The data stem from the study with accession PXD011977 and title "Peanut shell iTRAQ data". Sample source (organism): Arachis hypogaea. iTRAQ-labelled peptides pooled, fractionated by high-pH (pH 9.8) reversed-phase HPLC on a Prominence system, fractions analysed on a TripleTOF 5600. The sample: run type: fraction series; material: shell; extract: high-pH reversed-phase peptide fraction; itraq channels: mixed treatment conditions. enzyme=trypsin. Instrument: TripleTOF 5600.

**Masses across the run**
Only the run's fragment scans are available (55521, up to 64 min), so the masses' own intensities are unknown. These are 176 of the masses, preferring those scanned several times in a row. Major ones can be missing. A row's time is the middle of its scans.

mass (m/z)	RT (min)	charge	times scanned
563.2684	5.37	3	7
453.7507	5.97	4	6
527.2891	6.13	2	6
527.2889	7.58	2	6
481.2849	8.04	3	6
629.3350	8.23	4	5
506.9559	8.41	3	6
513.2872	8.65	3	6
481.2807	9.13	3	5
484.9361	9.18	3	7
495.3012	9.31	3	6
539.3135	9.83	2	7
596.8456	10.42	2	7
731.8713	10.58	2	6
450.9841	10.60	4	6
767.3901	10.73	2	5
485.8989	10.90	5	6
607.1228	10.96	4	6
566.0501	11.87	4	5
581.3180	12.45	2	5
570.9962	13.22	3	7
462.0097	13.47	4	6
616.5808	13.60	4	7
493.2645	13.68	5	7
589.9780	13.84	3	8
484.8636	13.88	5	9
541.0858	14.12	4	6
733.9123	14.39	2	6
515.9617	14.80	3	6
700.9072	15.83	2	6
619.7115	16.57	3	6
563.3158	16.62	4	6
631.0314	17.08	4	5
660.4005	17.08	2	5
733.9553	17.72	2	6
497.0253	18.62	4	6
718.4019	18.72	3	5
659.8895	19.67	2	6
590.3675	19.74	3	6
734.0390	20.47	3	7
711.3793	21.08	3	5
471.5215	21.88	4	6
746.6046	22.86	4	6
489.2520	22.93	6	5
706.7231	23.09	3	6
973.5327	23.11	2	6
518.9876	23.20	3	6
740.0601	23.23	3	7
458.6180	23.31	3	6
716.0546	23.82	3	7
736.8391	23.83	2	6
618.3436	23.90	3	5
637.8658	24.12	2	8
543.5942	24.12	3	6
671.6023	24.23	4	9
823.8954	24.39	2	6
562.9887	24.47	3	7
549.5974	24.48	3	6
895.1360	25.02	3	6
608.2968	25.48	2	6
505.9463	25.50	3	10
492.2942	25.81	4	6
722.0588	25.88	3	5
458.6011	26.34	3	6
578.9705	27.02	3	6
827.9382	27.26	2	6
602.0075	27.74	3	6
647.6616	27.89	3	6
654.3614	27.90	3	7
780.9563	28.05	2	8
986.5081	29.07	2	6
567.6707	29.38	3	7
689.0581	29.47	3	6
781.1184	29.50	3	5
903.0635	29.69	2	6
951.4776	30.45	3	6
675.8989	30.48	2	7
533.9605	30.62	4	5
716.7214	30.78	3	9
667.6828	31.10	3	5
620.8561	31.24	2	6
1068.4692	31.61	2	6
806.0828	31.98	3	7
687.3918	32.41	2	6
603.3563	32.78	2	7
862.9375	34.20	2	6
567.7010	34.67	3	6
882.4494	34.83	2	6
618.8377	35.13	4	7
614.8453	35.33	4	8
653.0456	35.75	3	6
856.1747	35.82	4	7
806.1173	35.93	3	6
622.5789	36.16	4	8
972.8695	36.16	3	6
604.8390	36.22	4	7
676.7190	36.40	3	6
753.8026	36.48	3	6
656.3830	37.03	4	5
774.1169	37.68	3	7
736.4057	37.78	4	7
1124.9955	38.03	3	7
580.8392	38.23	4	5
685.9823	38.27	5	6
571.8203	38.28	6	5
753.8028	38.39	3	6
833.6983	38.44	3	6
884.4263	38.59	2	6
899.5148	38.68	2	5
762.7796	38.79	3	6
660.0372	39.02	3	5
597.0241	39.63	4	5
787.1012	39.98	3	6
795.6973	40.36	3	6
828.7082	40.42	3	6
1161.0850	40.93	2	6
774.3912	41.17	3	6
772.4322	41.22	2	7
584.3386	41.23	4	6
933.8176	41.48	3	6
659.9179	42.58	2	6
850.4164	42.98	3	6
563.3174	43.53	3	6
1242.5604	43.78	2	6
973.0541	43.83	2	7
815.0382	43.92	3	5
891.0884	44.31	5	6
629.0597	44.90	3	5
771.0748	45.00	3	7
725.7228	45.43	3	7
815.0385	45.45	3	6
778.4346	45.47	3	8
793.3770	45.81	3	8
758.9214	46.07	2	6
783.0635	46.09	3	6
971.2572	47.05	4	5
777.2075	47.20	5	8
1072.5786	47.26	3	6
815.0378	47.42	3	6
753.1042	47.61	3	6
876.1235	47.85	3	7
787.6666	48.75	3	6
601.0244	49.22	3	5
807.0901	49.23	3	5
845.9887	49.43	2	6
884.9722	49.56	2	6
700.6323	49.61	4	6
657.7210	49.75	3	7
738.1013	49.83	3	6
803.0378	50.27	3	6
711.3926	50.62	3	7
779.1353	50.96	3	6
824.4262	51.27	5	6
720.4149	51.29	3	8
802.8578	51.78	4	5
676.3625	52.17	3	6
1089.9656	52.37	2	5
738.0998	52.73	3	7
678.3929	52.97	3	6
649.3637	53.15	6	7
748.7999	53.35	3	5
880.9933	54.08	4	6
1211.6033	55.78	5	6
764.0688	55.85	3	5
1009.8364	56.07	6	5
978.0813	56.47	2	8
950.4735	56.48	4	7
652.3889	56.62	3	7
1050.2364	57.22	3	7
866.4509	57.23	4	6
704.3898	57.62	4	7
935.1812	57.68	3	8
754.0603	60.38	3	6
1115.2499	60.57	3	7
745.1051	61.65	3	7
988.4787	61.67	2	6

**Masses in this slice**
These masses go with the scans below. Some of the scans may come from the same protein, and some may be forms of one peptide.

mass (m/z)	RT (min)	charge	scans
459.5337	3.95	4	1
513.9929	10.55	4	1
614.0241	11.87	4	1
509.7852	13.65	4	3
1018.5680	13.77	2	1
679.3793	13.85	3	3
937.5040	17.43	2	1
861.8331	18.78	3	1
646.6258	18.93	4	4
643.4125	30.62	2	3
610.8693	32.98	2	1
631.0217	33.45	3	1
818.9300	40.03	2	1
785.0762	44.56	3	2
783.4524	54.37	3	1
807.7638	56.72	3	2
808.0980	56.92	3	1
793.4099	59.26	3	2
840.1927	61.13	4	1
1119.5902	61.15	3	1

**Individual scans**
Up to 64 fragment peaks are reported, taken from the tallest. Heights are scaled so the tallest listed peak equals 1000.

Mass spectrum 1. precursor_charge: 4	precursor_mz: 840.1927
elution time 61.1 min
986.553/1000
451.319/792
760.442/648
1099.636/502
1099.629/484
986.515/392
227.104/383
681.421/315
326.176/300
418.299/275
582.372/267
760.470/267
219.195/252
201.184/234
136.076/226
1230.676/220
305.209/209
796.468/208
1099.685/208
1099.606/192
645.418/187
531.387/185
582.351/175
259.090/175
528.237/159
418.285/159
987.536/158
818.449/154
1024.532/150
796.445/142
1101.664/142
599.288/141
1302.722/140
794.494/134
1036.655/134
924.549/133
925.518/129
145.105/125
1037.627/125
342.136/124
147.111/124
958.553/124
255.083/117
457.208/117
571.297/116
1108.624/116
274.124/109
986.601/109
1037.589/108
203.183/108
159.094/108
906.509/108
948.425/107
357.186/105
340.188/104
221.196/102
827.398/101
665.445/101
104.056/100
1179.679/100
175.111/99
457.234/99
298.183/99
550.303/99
Match: [+304.2054]-ILNDPELMAAFSDPEVMAALQDVMK[+304.2054] isolated at M+1
P(correct): 0.99
Labelled peaks: {"b6": 986.553, "y1": 451.319, "b4": 760.442, "b7": 1099.629, "y3": 681.421, "b1": 418.299, "b8": 1230.676, "b3": 645.418, "b2": 531.387, "y2": 582.351, "y12++": 818.449, "y4": 796.445, "int PEVMAA": 599.288, "a6": 958.553, "int PEVM": 457.208, "y7": 1108.624, "int MAA": 274.124, "y6": 1037.589, "y5-H2O": 906.509, "int PEL": 340.188, "imm M": 104.056, "y8": 1179.679}

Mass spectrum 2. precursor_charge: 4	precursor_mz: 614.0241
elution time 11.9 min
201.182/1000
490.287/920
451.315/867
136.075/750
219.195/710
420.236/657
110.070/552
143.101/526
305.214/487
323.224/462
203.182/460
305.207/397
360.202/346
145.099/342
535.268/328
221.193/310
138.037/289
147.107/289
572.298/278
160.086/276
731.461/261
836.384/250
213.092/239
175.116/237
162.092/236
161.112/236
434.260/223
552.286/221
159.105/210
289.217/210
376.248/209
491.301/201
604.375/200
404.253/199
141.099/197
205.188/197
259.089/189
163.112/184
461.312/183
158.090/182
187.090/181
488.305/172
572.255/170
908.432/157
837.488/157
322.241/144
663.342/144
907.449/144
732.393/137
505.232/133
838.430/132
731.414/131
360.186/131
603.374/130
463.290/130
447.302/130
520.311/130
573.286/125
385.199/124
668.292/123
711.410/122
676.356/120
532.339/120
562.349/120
Match: unknown

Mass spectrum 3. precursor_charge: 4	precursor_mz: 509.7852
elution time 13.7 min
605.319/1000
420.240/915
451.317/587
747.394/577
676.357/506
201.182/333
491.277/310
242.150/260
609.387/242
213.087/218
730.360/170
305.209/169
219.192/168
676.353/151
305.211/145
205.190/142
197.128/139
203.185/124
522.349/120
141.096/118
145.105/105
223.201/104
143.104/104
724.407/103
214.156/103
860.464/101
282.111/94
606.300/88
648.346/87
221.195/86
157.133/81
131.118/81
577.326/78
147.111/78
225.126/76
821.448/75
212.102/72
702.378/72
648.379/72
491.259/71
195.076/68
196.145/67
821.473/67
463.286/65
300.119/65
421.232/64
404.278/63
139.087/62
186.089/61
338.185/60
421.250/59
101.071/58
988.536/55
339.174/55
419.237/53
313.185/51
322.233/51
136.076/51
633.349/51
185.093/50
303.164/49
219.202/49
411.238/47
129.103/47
Match: [+304.2054]-DANAALQINPDSAK[+304.2054]
P(correct): 0.99
Labelled peaks: {"b3": 605.319, "b1": 420.240, "y1": 451.317, "b5": 747.394, "b4": 676.357, "b2": 491.277, "int LQ": 242.150, "y3": 609.387, "int PD": 213.087, "b5-NH3": 730.360, "tag ion": 305.211, "y4": 724.407, "int LQ-CO": 214.156, "int PDS-H2O": 282.111, "a3": 577.326, "int NP": 212.102, "y5": 821.473, "a2": 463.286, "int PDS": 300.119, "int AN": 186.089, "imm Q": 101.071, "b7": 988.536, "int ALQ": 313.185, "int PD-CO": 185.093, "y5++": 411.238}

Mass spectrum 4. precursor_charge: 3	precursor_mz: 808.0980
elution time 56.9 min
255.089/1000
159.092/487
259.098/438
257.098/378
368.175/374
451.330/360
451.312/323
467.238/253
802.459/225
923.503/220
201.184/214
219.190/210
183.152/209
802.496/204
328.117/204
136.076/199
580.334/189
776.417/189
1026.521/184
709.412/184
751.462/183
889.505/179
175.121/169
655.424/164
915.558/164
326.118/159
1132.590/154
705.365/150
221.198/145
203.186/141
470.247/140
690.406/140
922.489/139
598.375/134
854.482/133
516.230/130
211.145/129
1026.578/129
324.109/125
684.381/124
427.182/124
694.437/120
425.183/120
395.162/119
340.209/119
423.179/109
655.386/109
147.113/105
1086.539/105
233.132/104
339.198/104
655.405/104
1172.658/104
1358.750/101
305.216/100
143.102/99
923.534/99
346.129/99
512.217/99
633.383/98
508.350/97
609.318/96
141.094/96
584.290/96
Match: [+304.2054]-QSLGAASLQEGWLEIMLDR isolated at M+1
P(correct): 0.25
Could also be: [+304.2054]-TTTTETPQRRMGC[+57.0215]INVPR, 0.05
Labelled peaks for the first candidate: {"imm W": 159.092, "y1": 175.121, "y9": 1132.590, "b4": 690.406, "b3": 633.383}

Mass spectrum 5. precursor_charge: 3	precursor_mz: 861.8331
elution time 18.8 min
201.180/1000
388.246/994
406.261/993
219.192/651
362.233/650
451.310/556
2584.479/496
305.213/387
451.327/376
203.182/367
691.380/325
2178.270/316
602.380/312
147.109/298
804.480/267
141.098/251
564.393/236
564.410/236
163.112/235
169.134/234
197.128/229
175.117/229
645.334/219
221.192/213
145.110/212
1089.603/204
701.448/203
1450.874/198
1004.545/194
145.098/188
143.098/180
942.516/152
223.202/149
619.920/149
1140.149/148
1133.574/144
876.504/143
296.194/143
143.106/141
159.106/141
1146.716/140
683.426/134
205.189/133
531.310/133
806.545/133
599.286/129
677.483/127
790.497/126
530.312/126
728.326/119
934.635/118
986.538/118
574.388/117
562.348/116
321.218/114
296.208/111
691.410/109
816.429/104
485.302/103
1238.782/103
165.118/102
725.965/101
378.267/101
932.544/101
Match: [+304.2054]-TPVVMGDEPDK[+304.2054]EILK[+304.2054]
P(correct): 0.99
Labelled peaks: {"b1": 406.261, "y1": 451.310, "tag ion": 305.213, "y14": 2178.270, "b3": 602.380, "y2": 564.410, "y14++": 1089.603, "b4": 701.448, "b7": 1004.545, "y5++": 619.920, "b8": 1133.574, "y10++": 876.504, "b4-H2O": 683.426, "int PVVMGD": 599.286, "y3": 677.483, "b7-H2O": 986.538, "a3": 574.388, "b2-H2O": 485.302, "y7++": 725.965, "a1": 378.267}

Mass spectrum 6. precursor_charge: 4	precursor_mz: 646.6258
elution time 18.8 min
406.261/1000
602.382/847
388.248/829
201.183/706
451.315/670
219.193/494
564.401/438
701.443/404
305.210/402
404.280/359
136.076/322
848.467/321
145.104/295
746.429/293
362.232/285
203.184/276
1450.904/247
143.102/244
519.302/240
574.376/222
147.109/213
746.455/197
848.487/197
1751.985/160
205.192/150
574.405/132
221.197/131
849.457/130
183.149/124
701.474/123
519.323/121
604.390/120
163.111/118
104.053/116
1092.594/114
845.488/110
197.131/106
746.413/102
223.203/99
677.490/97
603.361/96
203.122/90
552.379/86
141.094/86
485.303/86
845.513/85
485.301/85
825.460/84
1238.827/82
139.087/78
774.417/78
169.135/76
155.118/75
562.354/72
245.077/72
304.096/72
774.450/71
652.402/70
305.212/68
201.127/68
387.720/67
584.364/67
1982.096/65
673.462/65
The same neutral mass as scan 5, in a different charge state and at about the same time. The peaks in common include that scan's b1, b3, b4, y1, y2 and y3.
Match: [+304.2054]-TPVVMGDEPDK[+304.2054]EILK[+304.2054]
P(correct): 0.99
Labelled peaks: {"b1": 406.261, "b3": 602.382, "y1": 451.315, "y2": 564.401, "b4": 701.443, "y7": 1450.904, "a3": 574.376, "y10": 1751.985, "imm M": 104.053, "y3": 677.490, "b2-H2O": 485.303, "y5": 1238.827, "int MGD": 304.096, "tag ion": 305.212, "b3-H2O": 584.364, "y12": 1982.096}

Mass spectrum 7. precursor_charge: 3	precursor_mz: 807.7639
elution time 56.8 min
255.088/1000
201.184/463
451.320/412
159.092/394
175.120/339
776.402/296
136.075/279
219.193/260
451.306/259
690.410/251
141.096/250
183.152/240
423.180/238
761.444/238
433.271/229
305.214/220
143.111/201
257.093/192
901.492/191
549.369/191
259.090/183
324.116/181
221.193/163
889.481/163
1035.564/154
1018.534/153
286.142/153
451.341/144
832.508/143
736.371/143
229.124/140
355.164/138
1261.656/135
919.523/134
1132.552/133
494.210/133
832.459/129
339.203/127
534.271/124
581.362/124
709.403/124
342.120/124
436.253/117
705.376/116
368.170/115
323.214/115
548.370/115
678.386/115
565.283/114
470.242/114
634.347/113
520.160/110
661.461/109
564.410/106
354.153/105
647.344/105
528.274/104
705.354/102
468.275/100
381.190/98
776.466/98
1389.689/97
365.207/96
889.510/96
Match: [+304.2054]-QSLGAASLQEGWLEIMLDR
P(correct): 0.99
Labelled peaks: {"imm W": 159.092, "y1": 175.120, "y6": 776.402, "b4": 690.410, "b5": 761.444, "b1": 433.271, "tag ion": 305.214, "b7-H2O": 901.492, "y7": 889.481, "b7": 919.523, "y4": 534.271, "y5": 647.344, "y11": 1389.689}

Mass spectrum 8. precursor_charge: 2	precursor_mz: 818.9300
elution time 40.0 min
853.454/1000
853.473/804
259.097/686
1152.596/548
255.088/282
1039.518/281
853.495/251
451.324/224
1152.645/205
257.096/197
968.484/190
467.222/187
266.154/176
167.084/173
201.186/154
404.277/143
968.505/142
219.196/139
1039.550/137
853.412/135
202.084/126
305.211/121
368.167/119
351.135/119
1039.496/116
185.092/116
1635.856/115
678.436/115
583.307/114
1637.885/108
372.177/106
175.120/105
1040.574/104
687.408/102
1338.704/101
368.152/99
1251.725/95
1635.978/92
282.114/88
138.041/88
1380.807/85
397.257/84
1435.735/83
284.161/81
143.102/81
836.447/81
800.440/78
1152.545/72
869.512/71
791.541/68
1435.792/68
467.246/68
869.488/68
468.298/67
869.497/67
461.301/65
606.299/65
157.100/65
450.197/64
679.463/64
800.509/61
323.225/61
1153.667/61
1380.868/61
Match: SNPSVLADPSLSFFR
P(correct): 0.99
Labelled peaks: {"y7": 853.454, "y10": 1152.596, "y9": 1039.518, "b10": 968.484, "b5-H2O": 467.222, "b2": 202.084, "int PSVLAD": 583.307, "y1": 175.120, "y12": 1338.704, "b4-H2O": 368.152, "b3-NH3": 282.114, "y13": 1435.735, "int PSV": 284.161}

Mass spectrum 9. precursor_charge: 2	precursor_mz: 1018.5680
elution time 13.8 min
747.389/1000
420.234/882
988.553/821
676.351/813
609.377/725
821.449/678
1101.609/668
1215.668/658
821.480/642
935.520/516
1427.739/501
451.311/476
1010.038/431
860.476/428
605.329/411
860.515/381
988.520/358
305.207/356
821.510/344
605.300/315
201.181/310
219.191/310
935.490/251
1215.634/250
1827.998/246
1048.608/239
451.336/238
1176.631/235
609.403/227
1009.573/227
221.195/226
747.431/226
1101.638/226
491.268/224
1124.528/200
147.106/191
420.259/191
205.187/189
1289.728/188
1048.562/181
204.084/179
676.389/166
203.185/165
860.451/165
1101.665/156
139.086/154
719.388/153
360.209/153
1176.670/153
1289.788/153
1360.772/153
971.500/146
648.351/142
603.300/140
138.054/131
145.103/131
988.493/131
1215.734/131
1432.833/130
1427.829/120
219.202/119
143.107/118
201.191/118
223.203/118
The same neutral mass as scan 3, in a different charge state and at about the same time. The peaks in common include that scan's b2, b3, b4, b5, b7, y1, y3 and y5.
Match: [+304.2054]-DANAALQINPDSAK[+304.2054]
P(correct): 0.99
Labelled peaks: {"b5": 747.389, "b1": 420.234, "b7": 988.553, "b4": 676.351, "y3": 609.377, "b8": 1101.609, "b9": 1215.668, "y5": 821.480, "y6": 935.520, "b11": 1427.739, "y1": 451.311, "precursor-NH3++": 1010.038, "b6": 860.476, "b3": 605.329, "y7": 1048.608, "precursor-H2O++": 1009.573, "b2": 491.268, "y9": 1289.728, "y8": 1176.670, "y10": 1360.772, "b7-NH3": 971.500}

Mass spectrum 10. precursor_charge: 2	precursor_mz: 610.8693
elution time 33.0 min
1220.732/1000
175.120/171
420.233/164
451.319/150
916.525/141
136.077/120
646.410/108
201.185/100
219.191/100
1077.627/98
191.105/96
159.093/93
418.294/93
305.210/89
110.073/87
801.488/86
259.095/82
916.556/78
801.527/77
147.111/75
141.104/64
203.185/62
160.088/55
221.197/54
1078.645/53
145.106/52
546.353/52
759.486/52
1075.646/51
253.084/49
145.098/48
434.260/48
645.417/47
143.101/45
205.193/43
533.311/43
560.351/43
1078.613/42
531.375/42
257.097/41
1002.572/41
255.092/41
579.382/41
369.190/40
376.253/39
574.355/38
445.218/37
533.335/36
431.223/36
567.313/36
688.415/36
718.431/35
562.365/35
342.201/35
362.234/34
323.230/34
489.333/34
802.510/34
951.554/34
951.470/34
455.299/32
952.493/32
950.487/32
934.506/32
Match: [+304.2054]-DLLLWTR
P(correct): 0.65
Labelled peaks: {"precursor": 1220.732, "y1": 175.120, "b1": 420.233, "b3": 646.410, "imm W": 159.093, "tag ion": 305.210, "y6": 801.488, "b4": 759.486, "y3-NH3": 445.218, "y5": 688.415}

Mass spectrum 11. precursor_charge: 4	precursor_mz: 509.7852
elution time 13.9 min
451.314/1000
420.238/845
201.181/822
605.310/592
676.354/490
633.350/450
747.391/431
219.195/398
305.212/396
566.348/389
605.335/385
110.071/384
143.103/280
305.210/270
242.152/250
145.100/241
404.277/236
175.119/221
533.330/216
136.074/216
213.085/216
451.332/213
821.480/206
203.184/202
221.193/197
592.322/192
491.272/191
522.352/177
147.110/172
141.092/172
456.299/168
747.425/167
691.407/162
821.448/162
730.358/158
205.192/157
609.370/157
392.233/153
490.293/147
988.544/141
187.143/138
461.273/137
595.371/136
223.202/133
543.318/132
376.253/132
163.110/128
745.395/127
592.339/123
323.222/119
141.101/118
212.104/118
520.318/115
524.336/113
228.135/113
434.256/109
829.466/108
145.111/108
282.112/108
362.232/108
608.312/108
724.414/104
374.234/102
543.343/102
The same precursor as scan 3 and at about the same time. Shared peaks include that scan's b2, b3, b4, b5, b7, y1, y4 and y5.
Match: [+304.2054]-DANAALQINPDSAK[+304.2054]
P(correct): 0.99
Labelled peaks: {"y1": 451.314, "b1": 420.238, "b3": 605.310, "b4": 676.354, "b5": 747.391, "tag ion": 305.212, "y5": 821.480, "b2": 491.272, "y2": 522.352, "b5-NH3": 730.358, "b7": 988.544, "y4": 724.414}

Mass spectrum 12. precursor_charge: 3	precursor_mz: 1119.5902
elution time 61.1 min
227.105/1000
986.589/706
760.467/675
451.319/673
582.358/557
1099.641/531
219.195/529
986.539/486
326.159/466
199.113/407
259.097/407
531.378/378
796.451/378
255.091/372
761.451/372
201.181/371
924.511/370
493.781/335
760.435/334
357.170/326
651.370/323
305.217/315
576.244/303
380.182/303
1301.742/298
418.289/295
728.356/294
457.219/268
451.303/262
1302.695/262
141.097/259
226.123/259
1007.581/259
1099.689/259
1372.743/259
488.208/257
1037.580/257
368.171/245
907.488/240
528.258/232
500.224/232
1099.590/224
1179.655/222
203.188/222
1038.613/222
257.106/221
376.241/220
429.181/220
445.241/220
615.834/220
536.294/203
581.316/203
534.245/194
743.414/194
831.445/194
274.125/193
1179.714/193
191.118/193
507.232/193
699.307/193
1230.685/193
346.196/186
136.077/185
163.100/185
Match: [+304.2054]-ILNDPELMAAFSDPEVMAALQDVMK[+304.2054]
P(correct): 0.99
Labelled peaks: {"y1": 451.319, "y2": 582.358, "b7": 1099.641, "b6": 986.539, "b2": 531.378, "y4": 796.451, "y5": 924.511, "b1": 418.289, "b10": 1372.743, "y6": 1037.580, "y5-NH3": 907.488, "y8": 1179.655, "b4-NH3": 743.414, "b8": 1230.685}

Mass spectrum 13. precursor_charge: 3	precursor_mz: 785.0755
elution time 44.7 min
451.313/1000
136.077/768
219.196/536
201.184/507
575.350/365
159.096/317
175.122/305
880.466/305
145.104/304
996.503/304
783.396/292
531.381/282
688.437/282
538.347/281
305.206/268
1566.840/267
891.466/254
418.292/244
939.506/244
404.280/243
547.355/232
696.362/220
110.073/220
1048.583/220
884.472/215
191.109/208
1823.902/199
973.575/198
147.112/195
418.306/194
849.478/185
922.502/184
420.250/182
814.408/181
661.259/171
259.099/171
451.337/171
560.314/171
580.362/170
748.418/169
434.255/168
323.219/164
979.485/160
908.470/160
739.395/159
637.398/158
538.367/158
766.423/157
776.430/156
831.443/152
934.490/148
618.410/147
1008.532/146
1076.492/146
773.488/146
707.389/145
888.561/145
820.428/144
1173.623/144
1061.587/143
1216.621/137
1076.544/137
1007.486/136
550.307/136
Match: [+304.2054]-N[+0.9840]TIEDESVVLGAGAFEVAAR
P(correct): 0.45
Labelled peaks: {"y1": 175.122, "y9": 891.466, "a6": 979.485, "y18-NH3++": 908.470, "b7-H2O": 1076.492, "y8": 820.428, "y11": 1061.587, "b6": 1007.486}

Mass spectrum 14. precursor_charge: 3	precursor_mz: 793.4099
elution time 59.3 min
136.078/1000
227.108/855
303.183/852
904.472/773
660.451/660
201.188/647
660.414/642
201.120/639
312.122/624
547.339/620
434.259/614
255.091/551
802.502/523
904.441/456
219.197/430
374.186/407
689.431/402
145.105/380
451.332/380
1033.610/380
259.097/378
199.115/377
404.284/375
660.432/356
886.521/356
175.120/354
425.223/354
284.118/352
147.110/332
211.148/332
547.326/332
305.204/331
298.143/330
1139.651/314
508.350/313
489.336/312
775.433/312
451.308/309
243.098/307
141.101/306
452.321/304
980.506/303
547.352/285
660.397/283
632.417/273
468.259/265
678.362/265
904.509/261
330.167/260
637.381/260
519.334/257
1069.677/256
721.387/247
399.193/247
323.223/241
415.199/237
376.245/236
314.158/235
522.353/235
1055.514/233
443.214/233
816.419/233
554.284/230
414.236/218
Match: [+304.2054]-ELIPEFFYMPEFLENR
P(correct): 0.90
Labelled peaks: {"imm Y": 136.078, "b2": 547.339, "b1": 434.259, "y7": 904.441, "b6": 1033.610, "b3": 660.432, "b5": 886.521, "y1": 175.120, "a3": 632.417, "y5": 678.362}

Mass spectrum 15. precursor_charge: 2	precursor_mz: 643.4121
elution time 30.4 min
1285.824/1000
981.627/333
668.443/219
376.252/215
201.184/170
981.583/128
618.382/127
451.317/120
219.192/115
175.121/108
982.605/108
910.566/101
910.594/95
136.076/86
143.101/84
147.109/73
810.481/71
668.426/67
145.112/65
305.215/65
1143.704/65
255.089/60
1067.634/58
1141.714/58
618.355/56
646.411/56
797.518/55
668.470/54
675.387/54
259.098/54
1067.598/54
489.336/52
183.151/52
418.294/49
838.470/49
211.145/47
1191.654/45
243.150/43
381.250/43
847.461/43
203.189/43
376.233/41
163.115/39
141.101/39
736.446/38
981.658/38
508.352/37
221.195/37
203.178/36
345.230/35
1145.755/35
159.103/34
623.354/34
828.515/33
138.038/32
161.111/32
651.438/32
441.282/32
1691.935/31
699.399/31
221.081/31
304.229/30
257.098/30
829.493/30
Match: [+304.2054]-AIEPLLGIR
P(correct): 0.99
Labelled peaks: {"precursor": 1285.824, "y6": 668.443, "b1": 376.252, "b3": 618.382, "y1": 175.121, "y8": 910.566, "tag ion": 305.215, "b2": 489.336, "y3": 345.230, "b5": 828.515, "y4-NH3": 441.282}

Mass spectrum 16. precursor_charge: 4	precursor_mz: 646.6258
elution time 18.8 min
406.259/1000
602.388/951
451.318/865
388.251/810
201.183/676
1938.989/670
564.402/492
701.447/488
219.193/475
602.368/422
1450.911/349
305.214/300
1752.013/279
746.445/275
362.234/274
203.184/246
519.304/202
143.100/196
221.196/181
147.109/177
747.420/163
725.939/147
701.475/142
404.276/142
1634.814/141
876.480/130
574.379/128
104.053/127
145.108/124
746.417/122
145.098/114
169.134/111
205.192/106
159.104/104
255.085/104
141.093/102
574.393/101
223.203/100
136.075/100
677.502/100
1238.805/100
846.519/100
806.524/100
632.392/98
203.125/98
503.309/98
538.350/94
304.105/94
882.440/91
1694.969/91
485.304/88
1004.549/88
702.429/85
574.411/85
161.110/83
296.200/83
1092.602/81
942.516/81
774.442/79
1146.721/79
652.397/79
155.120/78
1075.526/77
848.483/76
The same precursor as scan 6 and at about the same time. Recurring here: that scan's b1, b3, b4, y1, y2, y5, y7 and y10.
Match: [+304.2054]-TPVVMGDEPDK[+304.2054]EILK[+304.2054]
P(correct): 0.99
Labelled peaks: {"b1": 406.259, "b3": 602.388, "y1": 451.318, "y2": 564.402, "b4": 701.447, "y7": 1450.911, "tag ion": 305.214, "y10": 1752.013, "imm M": 104.053, "a3": 574.393, "y5": 1238.805, "y4": 806.524, "b2": 503.309, "y9": 1694.969, "b2-H2O": 485.304, "b7": 1004.549}

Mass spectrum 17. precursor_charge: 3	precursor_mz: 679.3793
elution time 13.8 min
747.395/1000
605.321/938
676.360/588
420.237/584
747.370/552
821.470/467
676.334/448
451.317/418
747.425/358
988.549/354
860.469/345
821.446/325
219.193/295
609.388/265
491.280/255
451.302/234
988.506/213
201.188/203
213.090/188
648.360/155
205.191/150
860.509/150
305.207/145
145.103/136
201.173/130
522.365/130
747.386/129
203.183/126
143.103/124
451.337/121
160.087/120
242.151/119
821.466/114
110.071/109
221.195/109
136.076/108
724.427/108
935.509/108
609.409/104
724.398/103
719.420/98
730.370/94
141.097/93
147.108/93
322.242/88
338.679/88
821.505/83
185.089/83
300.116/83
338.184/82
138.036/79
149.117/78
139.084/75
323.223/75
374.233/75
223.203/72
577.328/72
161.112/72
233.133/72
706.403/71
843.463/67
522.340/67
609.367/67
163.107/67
The same neutral mass as scan 3, in a different charge state and at about the same time. Shared peaks include scan 3's b2, b3, b4, b5, b7, y1, y3 and y5.
Match: [+304.2054]-DANAALQINPDSAK[+304.2054]
P(correct): 0.99
Labelled peaks: {"b5": 747.395, "b3": 605.321, "b4": 676.360, "b1": 420.237, "y1": 451.317, "b7": 988.549, "b6": 860.469, "y3": 609.388, "b2": 491.280, "a4": 648.360, "y2": 522.365, "int LQ": 242.151, "y5": 821.466, "y4": 724.427, "y6": 935.509, "b5-NH3": 730.370, "a3": 577.328, "y4-H2O": 706.403, "b6-NH3": 843.463}

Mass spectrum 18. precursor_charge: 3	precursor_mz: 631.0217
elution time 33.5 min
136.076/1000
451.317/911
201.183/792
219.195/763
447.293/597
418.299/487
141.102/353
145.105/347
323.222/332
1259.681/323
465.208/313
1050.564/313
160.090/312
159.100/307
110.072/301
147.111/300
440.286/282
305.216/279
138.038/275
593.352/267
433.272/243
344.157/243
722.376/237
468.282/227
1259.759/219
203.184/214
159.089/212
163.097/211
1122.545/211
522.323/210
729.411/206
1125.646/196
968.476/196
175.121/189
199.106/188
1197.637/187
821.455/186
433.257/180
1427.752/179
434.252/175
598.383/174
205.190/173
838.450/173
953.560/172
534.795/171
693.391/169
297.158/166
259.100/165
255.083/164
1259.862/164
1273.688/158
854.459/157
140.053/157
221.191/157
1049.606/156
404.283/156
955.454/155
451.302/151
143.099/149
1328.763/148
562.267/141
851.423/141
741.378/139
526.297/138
Match: [+304.2054]-MFASLVPDSSTK[+304.2054]
P(correct): 0.60
Labelled peaks: {"y1": 451.317, "b6": 953.560, "b5": 854.459, "b4": 741.378}

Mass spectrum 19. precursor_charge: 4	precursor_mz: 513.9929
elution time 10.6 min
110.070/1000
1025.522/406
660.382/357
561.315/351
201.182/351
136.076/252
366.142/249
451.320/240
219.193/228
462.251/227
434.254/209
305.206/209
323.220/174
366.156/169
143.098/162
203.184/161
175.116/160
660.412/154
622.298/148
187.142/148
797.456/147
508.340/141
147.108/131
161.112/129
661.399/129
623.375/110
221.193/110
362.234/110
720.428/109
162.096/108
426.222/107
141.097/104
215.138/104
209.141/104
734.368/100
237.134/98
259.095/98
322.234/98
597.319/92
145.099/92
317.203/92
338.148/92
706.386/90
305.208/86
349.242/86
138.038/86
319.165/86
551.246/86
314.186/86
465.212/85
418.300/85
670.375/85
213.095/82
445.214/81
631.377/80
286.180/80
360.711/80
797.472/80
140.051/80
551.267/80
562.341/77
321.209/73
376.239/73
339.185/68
Match: [+304.2054]-EYHVEMNSHAFNDR
P(correct): 0.90
Labelled peaks: {"imm H": 110.070, "imm Y": 136.076, "b1": 434.254, "y1": 175.116, "y5": 622.298, "b3": 734.368, "b2": 597.319, "a3": 706.386, "y4": 551.267}

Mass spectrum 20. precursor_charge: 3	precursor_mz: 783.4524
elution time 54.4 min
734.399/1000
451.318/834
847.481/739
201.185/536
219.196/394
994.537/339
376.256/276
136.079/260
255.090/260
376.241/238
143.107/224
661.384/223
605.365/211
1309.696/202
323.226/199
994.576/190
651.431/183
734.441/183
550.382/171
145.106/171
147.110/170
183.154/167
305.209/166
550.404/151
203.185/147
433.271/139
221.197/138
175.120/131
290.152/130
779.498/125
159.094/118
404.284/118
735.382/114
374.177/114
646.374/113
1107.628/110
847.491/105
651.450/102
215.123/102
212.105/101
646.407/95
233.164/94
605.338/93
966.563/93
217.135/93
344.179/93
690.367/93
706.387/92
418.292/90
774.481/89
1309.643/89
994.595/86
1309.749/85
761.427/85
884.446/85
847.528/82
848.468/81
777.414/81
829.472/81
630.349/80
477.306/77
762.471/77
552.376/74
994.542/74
Match: [+304.2054]-ATQELFLSDFLQTVK[+304.2054]
P(correct): 0.99
Labelled peaks: {"b4": 734.399, "y1": 451.318, "b5": 847.481, "b1": 376.256, "b3": 605.365, "b9": 1309.696, "y3": 651.431, "y2": 550.382, "y4": 779.498, "b7": 1107.628, "b5-H2O": 829.472, "b2": 477.306, "y4-NH3": 762.471, "b6": 994.542}

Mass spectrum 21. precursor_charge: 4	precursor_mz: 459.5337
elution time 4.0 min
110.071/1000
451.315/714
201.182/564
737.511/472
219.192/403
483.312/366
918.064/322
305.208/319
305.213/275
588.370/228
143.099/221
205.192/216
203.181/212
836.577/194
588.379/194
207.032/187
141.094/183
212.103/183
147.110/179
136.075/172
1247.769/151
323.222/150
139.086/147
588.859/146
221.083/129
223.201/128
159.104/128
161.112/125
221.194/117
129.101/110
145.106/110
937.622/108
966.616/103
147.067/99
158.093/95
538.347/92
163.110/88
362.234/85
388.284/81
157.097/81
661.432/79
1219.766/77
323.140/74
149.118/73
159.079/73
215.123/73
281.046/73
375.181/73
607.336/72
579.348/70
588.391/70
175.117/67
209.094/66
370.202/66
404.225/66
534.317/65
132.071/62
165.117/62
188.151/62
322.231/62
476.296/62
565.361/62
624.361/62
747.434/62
Match: [+304.2054]-K[+304.2054]VEPNAHK[+304.2054]
P(correct): 0.90
Labelled peaks: {"imm H": 110.071, "y1": 451.315, "b1": 737.511, "b3++": 483.312, "precursor++": 918.064, "tag ion": 305.213, "b2": 836.577, "y2": 588.379, "b6": 1247.769, "b5++": 588.859, "a3": 937.622}

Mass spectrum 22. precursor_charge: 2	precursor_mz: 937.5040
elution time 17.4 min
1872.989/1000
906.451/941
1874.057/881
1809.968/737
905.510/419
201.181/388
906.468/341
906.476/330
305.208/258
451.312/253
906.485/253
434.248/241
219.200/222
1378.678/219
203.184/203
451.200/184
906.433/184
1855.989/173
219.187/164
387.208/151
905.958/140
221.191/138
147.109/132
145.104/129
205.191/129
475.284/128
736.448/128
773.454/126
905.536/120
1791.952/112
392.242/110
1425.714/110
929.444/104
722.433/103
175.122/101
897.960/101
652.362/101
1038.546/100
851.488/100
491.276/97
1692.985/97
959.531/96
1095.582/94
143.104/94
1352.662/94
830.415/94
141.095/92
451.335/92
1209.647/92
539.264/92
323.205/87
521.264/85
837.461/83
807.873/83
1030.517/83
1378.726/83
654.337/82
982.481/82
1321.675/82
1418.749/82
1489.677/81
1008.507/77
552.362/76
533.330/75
Match: [+304.2054]-SM[+15.9949]LGQWEEAAK[+304.2054]
P(correct): 0.90
Labelled peaks: {"y1": 451.312, "b2-CH4SO": 475.284, "b1": 392.242, "y4": 722.433, "b3": 652.362, "y5": 851.488, "b9": 1352.662, "b2-H2O": 521.264, "y10-CH4SO": 1418.749}

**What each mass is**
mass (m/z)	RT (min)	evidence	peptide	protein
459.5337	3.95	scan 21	[+304.2054]-K[+304.2054]VEPNAHK[+304.2054]	STI1 domain-containing protein (A0A445ERB3)
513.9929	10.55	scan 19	[+304.2054]-EYHVEMNSHAFNDR	Alpha-mannosidase (A0A444X7X0)
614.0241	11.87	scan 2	not assigned	-
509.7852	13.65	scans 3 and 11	[+304.2054]-DANAALQINPDSAK[+304.2054]	STI1 domain-containing protein (A0A445ERB3)
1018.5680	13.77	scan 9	[+304.2054]-DANAALQINPDSAK[+304.2054]	STI1 domain-containing protein (A0A445ERB3)
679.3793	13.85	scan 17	[+304.2054]-DANAALQINPDSAK[+304.2054]	STI1 domain-containing protein (A0A445ERB3)
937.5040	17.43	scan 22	[+304.2054]-SM[+15.9949]LGQWEEAAK[+304.2054]	STI1 domain-containing protein (A0A445ERB3)
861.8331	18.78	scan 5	[+304.2054]-TPVVMGDEPDK[+304.2054]EILK[+304.2054]	T-complex protein 1 subunit zeta (A0A445D9Y2)
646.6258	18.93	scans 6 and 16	[+304.2054]-TPVVMGDEPDK[+304.2054]EILK[+304.2054]	T-complex protein 1 subunit zeta (A0A445D9Y2)
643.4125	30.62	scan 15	[+304.2054]-AIEPLLGIR	Alpha-mannosidase (A0A444X7X0)
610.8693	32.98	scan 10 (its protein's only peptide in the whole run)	[+304.2054]-DLLLWTR (uncertain)	Uncharacterized protein (A0A444ZVY7), if the peptide is right (rests on one peptide)
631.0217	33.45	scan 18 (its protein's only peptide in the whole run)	[+304.2054]-MFASLVPDSSTK[+304.2054] (uncertain)	BRO1 domain-containing protein (A0A445BEV0), if the peptide is right (rests on one peptide)
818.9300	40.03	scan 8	SNPSVLADPSLSFFR	STI1 domain-containing protein (A0A445ERB3)
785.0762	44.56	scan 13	[+304.2054]-N[+0.9840]TIEDESVVLGAGAFEVAAR (only a guess)	T-complex protein 1 subunit zeta (A0A445D9Y2), if the peptide is right
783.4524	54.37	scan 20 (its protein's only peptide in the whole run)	[+304.2054]-ATQELFLSDFLQTVK[+304.2054]	Uncharacterized protein (A0A444X945) (rests on one peptide)
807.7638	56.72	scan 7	[+304.2054]-QSLGAASLQEGWLEIMLDR	Alpha-mannosidase (A0A444X7X0)
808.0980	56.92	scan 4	[+304.2054]-QSLGAASLQEGWLEIMLDR isolated at M+1 (only a guess)	Alpha-mannosidase (A0A444X7X0), if the peptide is right
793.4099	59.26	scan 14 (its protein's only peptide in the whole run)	[+304.2054]-ELIPEFFYMPEFLENR	BEACH domain-containing protein (A0A445EF80) (rests on one peptide)
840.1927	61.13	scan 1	[+304.2054]-ILNDPELMAAFSDPEVMAALQDVMK[+304.2054] isolated at M+1	STI1 domain-containing protein (A0A445ERB3)
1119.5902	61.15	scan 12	[+304.2054]-ILNDPELMAAFSDPEVMAALQDVMK[+304.2054]	STI1 domain-containing protein (A0A445ERB3)

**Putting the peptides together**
- Scans 1, 3, 8, 9, 11, 12, 17, 21 and 22: 5 peptides of STI1 domain-containing protein (Ahy_A01g002628, A0A445ERB3). These scans cover residues 18-32, 174-187, 197-207, 227-234 and 336-360 of its 389 residues.
- Scans 7, 15 and 19: 3 peptides of Alpha-mannosidase (Ahy_B10g105324, A0A444X7X0). These scans cover residues 588-596, 854-867 and 930-948 of its 1156 residues. Scan 4 may belong here too.